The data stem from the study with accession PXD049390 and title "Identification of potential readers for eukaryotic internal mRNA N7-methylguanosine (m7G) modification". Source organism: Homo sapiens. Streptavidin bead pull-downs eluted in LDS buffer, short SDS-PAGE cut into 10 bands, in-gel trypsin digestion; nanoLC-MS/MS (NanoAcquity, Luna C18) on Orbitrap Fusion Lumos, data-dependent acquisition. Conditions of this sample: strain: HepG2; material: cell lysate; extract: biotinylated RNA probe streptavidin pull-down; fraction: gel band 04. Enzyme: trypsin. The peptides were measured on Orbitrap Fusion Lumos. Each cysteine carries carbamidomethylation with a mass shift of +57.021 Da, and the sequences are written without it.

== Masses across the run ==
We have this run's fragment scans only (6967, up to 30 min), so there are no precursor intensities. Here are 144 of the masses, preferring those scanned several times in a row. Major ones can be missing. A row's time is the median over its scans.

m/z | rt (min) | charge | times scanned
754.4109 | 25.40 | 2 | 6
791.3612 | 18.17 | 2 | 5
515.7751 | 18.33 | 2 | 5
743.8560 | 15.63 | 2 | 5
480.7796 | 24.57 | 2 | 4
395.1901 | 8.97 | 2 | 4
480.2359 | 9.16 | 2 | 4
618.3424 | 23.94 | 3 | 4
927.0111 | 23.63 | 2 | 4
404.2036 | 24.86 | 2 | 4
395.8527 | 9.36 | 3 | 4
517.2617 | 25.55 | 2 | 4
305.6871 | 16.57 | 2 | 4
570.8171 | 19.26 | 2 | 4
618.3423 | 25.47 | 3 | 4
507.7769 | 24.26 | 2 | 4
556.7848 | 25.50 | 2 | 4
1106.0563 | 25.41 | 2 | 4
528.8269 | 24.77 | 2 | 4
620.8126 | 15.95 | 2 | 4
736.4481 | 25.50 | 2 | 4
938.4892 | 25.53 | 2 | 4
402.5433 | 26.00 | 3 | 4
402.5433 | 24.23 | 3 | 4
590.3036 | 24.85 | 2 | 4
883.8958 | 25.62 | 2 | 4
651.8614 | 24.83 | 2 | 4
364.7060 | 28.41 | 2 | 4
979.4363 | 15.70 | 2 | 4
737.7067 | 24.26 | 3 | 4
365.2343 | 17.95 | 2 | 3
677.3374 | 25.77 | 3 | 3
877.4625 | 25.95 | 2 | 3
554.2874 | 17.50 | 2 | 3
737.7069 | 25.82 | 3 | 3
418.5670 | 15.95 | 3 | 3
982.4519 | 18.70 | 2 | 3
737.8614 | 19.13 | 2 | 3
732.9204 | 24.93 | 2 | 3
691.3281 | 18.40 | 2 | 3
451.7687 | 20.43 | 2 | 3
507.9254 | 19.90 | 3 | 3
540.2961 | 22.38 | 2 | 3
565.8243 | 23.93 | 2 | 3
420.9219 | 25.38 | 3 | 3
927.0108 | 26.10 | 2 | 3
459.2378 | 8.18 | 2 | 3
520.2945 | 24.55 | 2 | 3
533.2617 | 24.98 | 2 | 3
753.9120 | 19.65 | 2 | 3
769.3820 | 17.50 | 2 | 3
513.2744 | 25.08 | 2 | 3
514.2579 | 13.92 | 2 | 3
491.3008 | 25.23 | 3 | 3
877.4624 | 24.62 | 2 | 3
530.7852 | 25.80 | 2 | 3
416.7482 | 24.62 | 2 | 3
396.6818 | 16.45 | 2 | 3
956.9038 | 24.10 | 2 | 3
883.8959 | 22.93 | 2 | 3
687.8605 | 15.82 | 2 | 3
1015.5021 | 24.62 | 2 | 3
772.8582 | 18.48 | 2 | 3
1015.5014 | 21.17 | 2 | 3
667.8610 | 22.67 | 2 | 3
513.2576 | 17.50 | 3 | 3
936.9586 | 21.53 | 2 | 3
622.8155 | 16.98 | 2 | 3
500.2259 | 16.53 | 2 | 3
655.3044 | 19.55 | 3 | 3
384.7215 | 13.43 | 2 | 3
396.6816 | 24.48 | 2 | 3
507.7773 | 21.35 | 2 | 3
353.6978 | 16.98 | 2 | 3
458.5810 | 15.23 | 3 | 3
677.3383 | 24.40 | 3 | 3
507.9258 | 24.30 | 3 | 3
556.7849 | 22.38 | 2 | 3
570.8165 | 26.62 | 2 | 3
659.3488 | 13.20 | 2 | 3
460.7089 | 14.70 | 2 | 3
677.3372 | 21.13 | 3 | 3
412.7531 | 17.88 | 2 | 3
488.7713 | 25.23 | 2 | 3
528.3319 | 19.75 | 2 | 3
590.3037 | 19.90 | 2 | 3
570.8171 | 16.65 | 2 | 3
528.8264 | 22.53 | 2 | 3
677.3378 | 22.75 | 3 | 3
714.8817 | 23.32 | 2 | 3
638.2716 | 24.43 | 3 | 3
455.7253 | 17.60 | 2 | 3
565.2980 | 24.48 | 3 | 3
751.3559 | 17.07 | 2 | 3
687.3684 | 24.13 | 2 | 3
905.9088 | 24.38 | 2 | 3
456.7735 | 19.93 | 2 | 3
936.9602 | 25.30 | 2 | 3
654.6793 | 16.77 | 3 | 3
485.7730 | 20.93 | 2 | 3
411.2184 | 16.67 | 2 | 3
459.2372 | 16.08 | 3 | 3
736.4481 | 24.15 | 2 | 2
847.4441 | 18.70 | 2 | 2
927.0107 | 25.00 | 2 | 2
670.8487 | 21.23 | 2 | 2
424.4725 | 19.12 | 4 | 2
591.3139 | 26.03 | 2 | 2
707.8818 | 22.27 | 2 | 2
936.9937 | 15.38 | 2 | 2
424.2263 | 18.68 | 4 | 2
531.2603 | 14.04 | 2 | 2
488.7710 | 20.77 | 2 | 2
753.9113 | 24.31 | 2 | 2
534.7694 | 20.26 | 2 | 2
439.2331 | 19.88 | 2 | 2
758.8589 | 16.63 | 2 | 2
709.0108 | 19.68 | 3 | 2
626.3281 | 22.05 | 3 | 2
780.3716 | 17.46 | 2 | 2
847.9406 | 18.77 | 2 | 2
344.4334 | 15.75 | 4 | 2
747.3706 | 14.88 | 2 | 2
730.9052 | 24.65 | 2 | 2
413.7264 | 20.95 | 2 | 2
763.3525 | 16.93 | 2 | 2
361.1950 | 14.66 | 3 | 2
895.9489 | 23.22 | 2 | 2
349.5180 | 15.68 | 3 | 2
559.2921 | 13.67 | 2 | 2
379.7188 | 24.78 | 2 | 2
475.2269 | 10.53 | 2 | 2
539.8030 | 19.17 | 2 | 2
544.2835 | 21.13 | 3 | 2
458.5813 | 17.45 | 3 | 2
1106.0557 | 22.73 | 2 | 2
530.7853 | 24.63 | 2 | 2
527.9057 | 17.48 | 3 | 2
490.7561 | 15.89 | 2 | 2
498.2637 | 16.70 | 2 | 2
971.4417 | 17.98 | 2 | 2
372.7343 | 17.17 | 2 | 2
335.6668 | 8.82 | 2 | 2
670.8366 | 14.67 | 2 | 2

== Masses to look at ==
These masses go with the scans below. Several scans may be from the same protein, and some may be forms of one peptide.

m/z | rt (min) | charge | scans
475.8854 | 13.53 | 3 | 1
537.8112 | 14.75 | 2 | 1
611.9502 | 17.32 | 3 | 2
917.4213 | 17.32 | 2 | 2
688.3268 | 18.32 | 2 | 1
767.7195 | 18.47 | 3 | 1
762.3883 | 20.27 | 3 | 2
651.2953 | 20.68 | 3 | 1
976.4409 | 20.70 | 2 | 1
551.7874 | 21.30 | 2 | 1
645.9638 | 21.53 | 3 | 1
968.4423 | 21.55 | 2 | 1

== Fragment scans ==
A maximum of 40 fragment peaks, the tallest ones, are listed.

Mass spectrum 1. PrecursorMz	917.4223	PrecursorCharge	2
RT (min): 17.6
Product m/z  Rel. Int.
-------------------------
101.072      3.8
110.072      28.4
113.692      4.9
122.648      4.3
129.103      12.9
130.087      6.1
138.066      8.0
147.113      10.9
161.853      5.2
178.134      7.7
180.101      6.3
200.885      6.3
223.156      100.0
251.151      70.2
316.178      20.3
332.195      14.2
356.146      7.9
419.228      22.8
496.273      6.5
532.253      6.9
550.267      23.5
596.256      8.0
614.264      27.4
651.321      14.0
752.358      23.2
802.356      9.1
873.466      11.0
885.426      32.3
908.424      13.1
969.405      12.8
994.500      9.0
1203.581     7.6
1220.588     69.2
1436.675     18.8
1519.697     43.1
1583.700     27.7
Annotated peaks:
- imm Q, 101.072
- imm H, 110.072
- y1-H2O, 129.103
- y1-NH3, 130.087
- y1, 147.113
- a2, 223.156
- b2, 251.151
- y3, 332.195
- EPE internal, 356.146
- y4, 419.228
- y5-H2O, 532.253
- y5, 550.267
- b5-H2O, 596.256
- b5, 614.264
- y6, 651.321
- y7, 752.358
- p-CH4SO(2+), 885.426
- p-H2O(2+), 908.424
- b8, 969.405
- y9, 994.500
- y11, 1220.588
- y13, 1436.675
- y14-CH4SO, 1519.697
- y14, 1583.700
Sequence: HIM[Oxidation]SEPEEITTMSGQK
Chance of being right: 0.99
From: Cleavage and polyadenylation specificity factor subunit 3 (CPSF3, Q9UKF6)

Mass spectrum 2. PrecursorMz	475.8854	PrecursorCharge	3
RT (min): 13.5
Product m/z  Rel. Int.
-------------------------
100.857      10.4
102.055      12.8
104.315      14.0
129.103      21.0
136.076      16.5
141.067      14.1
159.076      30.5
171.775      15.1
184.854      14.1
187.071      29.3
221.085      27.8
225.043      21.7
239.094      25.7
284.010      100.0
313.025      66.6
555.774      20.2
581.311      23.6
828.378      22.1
Annotated peaks:
- imm E, 102.055
- imm Y, 136.076
- a2, 159.076
- b2, 187.071
- y10(2+), 555.774
- y5, 581.311
- y7, 828.378
Sequence: GEEPGKSCGYSVR
Chance of being right: 0.90
From: ATP-dependent RNA helicase A (DHX9, Q08211)

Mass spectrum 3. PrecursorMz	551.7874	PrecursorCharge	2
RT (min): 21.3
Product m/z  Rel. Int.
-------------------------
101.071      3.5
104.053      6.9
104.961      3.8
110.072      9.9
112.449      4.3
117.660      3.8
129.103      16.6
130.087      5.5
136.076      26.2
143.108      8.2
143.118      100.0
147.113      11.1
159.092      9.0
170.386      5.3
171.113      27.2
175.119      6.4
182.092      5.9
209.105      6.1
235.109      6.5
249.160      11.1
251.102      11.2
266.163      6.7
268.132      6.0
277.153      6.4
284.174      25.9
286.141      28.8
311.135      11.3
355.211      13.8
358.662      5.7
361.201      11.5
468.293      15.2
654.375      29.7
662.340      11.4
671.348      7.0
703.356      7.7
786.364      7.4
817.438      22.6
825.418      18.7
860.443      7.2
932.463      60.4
Annotated peaks:
- imm H, 110.072
- y1-H2O, 129.103
- y1-NH3, 130.087
- imm Y, 136.076
- a2, 143.118
- y1, 147.113
- imm W, 159.092
- b2, 171.113
- AH internal, 209.105
- y2-H2O, 266.163
- b3-H2O, 268.132
- y2, 284.174
- b3, 286.141
- y3, 355.211
- y4, 468.293
- y5, 654.375
- y6, 817.438
- y7, 932.463
Sequence: GIDYWLAHK
Chance of being right: 0.99
From: Alpha-lactalbumin (LALBA, P00709)

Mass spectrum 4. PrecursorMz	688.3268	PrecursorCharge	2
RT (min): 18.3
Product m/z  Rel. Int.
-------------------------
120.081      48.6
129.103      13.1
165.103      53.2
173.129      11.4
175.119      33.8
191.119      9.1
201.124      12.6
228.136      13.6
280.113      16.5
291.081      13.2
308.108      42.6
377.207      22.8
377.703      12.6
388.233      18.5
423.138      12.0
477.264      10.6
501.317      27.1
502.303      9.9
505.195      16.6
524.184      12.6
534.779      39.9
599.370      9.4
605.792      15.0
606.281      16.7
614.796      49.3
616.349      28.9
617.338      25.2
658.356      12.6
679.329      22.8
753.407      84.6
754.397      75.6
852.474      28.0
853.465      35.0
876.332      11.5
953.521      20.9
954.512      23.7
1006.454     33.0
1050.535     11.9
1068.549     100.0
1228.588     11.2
Annotated peaks:
- imm F, 120.081
- TV-CO internal, 173.129
- y1, 175.119
- TV internal, 201.124
- a2, 280.113
- b2, 308.108
- y6(2+), 377.207
- y3, 388.233
- b3, 423.138
- y8(2+), 477.264
- y4, 501.317
- b4, 524.184
- y9(2+), 534.779
- y10-H2O(2+), 605.792
- y10-NH3(2+), 606.281
- y10(2+), 614.796
- y5, 616.349
- p-H2O(2+), 679.329
- y6, 753.407
- y7, 852.474
- y8, 953.521
- y9-H2O, 1050.535
- y9, 1068.549
- y10, 1228.588
Sequence: FCN[Deamidated]TVHDIVNR
Chance of being right: 0.99
From: Cleavage and polyadenylation specificity factor subunit 3 (CPSF3, Q9UKF6)

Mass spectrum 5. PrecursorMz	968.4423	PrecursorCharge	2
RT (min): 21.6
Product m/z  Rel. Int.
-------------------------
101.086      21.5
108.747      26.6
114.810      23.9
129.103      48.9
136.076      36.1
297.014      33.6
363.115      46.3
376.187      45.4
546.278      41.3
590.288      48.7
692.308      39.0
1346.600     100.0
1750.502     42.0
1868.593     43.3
Annotated peaks:
- y1-H2O, 129.103
- imm Y, 136.076
- CMA internal, 363.115
- y3, 376.187
- b5, 590.288
- y6, 692.308
- y11, 1346.600
Sequence: KCMAVYQTYVNAMNDK
Chance of being right: 0.60
From: Cleavage and polyadenylation specificity factor subunit 3 (CPSF3, Q9UKF6), if the peptide is right

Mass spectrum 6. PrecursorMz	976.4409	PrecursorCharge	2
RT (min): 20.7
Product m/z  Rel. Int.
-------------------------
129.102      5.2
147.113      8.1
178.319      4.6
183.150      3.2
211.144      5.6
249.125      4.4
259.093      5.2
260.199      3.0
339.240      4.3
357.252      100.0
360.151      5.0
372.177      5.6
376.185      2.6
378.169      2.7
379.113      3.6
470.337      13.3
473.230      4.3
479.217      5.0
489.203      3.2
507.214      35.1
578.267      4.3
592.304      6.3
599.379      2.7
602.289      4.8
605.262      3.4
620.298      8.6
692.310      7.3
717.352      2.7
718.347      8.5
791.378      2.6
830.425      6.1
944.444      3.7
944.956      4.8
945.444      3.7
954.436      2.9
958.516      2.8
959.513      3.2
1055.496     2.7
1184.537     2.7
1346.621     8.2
Annotated peaks:
- y1-H2O, 129.102
- y1, 147.113
- b3-CH4SO, 372.177
- y3, 376.185
- CM[Oxidation]A internal, 379.113
- a4, 479.217
- b4-H2O, 489.203
- b4, 507.214
- y5, 578.267
- y6, 692.310
- y7, 791.378
- p-CH4SO(2+), 944.444
- y8, 954.436
- y9, 1055.496
- y11, 1346.621
Sequence: KCM[Oxidation]AVYQTYVNAMNDK
Chance of being right: 0.99
From: Cleavage and polyadenylation specificity factor subunit 3 (CPSF3, Q9UKF6)

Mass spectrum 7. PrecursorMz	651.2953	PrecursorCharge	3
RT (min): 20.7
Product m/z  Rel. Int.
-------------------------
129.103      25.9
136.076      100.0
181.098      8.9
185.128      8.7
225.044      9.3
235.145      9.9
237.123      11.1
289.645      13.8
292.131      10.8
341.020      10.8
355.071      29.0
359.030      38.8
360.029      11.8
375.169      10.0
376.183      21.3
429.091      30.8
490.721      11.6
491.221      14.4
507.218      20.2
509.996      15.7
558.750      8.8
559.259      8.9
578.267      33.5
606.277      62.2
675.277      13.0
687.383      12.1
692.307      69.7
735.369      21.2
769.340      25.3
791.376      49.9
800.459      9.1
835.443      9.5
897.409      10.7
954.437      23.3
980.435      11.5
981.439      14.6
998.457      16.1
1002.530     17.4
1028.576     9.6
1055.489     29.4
Same neutral mass as scan 6, at another charge and at about the same time. Shared peaks include that scan's y3, y5, y6, y7, y8 and y9.
Annotated peaks:
- y1-H2O, 129.103
- imm Y, 136.076
- YQ internal, 292.131
- y3, 376.183
- b8-H2O(2+), 490.721
- b8-NH3(2+), 491.221
- y4, 507.218
- y5, 578.267
- b5, 606.277
- y6-NH3, 675.277
- y6, 692.307
- b6, 769.340
- y7, 791.376
- b7, 897.409
- y8, 954.437
- b8-H2O, 980.435
- b8-NH3, 981.439
- b8, 998.457
- y9, 1055.489
Sequence: KCM[Oxidation]AVYQTYVNAMNDK
Chance of being right: 0.99
From: Cleavage and polyadenylation specificity factor subunit 3 (CPSF3, Q9UKF6)

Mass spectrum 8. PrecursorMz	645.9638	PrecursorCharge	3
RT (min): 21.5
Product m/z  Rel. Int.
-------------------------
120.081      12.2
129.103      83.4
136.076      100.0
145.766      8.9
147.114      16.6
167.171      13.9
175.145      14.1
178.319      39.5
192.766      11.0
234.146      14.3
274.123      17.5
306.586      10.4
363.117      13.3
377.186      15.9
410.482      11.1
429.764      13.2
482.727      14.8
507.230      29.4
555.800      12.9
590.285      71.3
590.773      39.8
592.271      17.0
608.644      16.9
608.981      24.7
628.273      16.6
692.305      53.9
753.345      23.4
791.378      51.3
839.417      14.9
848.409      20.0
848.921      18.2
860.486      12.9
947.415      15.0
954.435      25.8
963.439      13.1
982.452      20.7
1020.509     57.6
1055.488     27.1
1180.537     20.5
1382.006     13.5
Against scan 7, the neutral mass is about 15.99 Da lighter. The peaks in common include scan 7's y4, y6, y7, y8 and y9. Shifted by that mass: scan 7's b5 to 590.285, b6 to 753.345, b8 to 982.452.
Annotated peaks:
- y1-H2O, 129.103
- imm Y, 136.076
- y1, 147.114
- CMA internal, 363.117
- YVN internal, 377.186
- b8-H2O(2+), 482.727
- y4, 507.230
- b5, 590.285
- y10(2+), 592.271
- y6, 692.305
- b6, 753.345
- y7, 791.378
- y8, 954.435
- b8, 982.452
- y9, 1055.488
Sequence: KCMAVYQTYVNAMNDK
Chance of being right: 0.99
From: Cleavage and polyadenylation specificity factor subunit 3 (CPSF3, Q9UKF6)

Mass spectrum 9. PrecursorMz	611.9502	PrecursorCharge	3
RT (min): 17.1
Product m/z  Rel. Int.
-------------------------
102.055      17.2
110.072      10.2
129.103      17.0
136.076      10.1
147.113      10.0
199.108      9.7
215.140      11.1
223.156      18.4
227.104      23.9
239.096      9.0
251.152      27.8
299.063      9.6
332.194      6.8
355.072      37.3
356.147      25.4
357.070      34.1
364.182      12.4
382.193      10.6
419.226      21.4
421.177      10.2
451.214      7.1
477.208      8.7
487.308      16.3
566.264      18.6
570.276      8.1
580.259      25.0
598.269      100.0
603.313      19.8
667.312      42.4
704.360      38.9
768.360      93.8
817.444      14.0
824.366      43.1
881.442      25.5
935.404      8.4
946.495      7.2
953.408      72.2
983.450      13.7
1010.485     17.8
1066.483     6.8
The same neutral mass as scan 1, at another charge and at about the same time. A modification may sit on another residue here, which would move the fragments between the two sites. The peaks in common include that scan's b2, y1, y3 and y4.
Annotated peaks:
- imm E, 102.055
- imm H, 110.072
- y1-H2O, 129.103
- y1, 147.113
- EP-CO internal, 199.108
- IT internal, 215.140
- a2, 223.156
- EP internal, 227.104
- b2, 251.152
- y3, 332.194
- EPE internal, 356.147
- b3-H2O, 364.182
- b3, 382.193
- y4, 419.226
- b4-H2O, 451.214
- b8(2+), 477.208
- y5, 566.264
- a5, 570.276
- b5-H2O, 580.259
- b5, 598.269
- y6-CH4SO, 603.313
- y6, 667.312
- y7-CH4SO, 704.360
- y7, 768.360
- y8-CH4SO, 817.444
- b7, 824.366
- y8, 881.442
- b8-H2O, 935.404
- y9-CH4SO, 946.495
- b8, 953.408
- y9, 1010.485
Sequence: HIMSEPEEITTM[Oxidation]SGQK
Chance of being right: 0.99
From: Cleavage and polyadenylation specificity factor subunit 3 (CPSF3, Q9UKF6)

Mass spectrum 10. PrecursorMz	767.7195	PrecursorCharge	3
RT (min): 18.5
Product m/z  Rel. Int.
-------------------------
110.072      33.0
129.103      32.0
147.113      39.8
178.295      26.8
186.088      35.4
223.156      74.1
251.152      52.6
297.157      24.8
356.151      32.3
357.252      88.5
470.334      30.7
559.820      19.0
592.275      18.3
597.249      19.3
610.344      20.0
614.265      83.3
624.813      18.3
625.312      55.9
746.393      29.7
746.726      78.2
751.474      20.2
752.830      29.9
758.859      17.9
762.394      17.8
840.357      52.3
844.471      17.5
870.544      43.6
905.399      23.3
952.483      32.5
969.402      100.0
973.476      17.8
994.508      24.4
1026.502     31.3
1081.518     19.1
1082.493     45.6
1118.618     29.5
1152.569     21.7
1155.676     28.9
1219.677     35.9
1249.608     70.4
Relative to scan 1, this peptide measures about 467.31 Da heavier. Shared peaks include scan 1's b2, b5, b8 and y1. Shifted by that mass: scan 1's y6 to 1118.618 (y10 here), y7 to 1219.677 (y11 here).
Annotated peaks:
- imm H, 110.072
- y1-H2O, 129.103
- y1, 147.113
- GQ internal, 186.088
- a2, 223.156
- b2, 251.152
- y3, 357.252
- y4, 470.334
- y10(2+), 559.820
- b10(2+), 592.275
- y11(2+), 610.344
- b5, 614.265
- p-CH4SO(3+), 746.393
- p-CH4SO(3+) M+1, 746.726
- b7, 840.357
- y8, 870.544
- b8-CH4SO, 905.399
- y17(2+), 952.483
- b8, 969.402
- b9, 1082.493
- y10, 1118.618
- y11-CH4SO, 1155.676
- y11, 1219.677
Sequence: HIM[Oxidation]SEPEEITTM[Oxidation]SGQKLPLK
Chance of being right: 0.99
From: Cleavage and polyadenylation specificity factor subunit 3 (CPSF3, Q9UKF6)

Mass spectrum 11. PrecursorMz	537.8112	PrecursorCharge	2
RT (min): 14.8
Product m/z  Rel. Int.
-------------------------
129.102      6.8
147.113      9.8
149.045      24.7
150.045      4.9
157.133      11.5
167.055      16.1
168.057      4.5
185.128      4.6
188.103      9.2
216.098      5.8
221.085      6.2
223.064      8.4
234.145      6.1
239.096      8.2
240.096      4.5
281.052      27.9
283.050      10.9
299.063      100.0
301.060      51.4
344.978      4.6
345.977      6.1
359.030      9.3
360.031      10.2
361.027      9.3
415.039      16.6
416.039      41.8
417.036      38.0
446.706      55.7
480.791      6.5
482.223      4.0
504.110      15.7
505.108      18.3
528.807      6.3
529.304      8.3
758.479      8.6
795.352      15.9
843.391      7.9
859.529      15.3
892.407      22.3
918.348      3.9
Annotated peaks:
- y1-H2O, 129.102
- y1, 147.113
- a2, 188.103
- b2, 216.098
- y9(2+), 480.791
- p-H2O(2+), 528.807
- p-NH3(2+), 529.304
- y7, 758.479
- y8, 859.529
Sequence: NTTADKLAIK
Chance of being right: 0.90
From: Coilin (COIL, P38432)

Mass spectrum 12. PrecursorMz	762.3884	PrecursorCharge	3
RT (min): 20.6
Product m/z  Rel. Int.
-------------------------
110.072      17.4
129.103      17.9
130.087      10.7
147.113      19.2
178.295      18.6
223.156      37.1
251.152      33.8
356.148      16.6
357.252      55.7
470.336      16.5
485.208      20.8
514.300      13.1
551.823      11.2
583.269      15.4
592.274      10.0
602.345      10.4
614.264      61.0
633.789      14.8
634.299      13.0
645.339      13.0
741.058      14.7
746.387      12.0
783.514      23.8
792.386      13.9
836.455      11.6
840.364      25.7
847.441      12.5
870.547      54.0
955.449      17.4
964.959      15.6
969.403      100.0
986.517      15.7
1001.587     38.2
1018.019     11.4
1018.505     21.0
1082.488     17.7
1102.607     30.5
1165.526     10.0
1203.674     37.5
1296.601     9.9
Relative to scan 10, this peptide measures about 15.99 Da lighter. Shared peaks include scan 10's b7, b8, b9, b10(2+), y1, y3, y4 and y8. Shifted by that mass, divided by the ion's charge: that scan's y10(2+) to 551.823, y11 to 1203.674, y11(2+) to 602.345.
Annotated peaks:
- imm H, 110.072
- y1-H2O, 129.103
- y1-NH3, 130.087
- y1, 147.113
- a2, 223.156
- b2, 251.152
- EPE internal, 356.148
- y3, 357.252
- y4, 470.336
- b8(2+), 485.208
- y10(2+), 551.823
- b10-H2O(2+), 583.269
- b10(2+), 592.274
- y11(2+), 602.345
- b5, 614.264
- b11-H2O(2+), 633.789
- p-CH4SO(3+), 741.058
- y7, 783.514
- y15(2+), 836.455
- b7, 840.364
- y8, 870.547
- b17(2+), 964.959
- b8, 969.403
- y9, 1001.587
- y18(2+), 1018.019
- b9, 1082.488
- b10-H2O, 1165.526
- y11, 1203.674
Sequence: HIM[Oxidation]SEPEEITTMSGQKLPLK
Chance of being right: 0.99
From: Cleavage and polyadenylation specificity factor subunit 3 (CPSF3, Q9UKF6)

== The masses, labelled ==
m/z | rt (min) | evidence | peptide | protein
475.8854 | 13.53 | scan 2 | GEEPGKSCGYSVR | DHX9
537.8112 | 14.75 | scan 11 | NTTADKLAIK | COIL
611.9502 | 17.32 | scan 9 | HIMSEPEEITTM[Oxidation]SGQK | CPSF3
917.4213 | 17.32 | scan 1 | HIM[Oxidation]SEPEEITTMSGQK | CPSF3
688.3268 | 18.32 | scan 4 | FCN[Deamidated]TVHDIVNR | CPSF3
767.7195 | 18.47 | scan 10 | HIM[Oxidation]SEPEEITTM[Oxidation]SGQKLPLK | CPSF3
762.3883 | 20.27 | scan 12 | HIM[Oxidation]SEPEEITTMSGQKLPLK | CPSF3
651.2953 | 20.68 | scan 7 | KCM[Oxidation]AVYQTYVNAMNDK | CPSF3
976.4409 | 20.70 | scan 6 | KCM[Oxidation]AVYQTYVNAMNDK | CPSF3
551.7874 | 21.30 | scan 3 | GIDYWLAHK | LALBA
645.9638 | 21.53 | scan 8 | KCMAVYQTYVNAMNDK | CPSF3
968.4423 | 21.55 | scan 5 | KCMAVYQTYVNAMNDK (uncertain) | CPSF3, if the peptide is right

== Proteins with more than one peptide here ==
- Scans 1, 4, 6, 7, 8, 9, 10 and 12: 4 peptides of Cleavage and polyadenylation specificity factor subunit 3 (CPSF3, Q9UKF6). These scans cover residues 222-232, 277-292 and 366-385 of its 684 residues. Scan 5 may belong here too.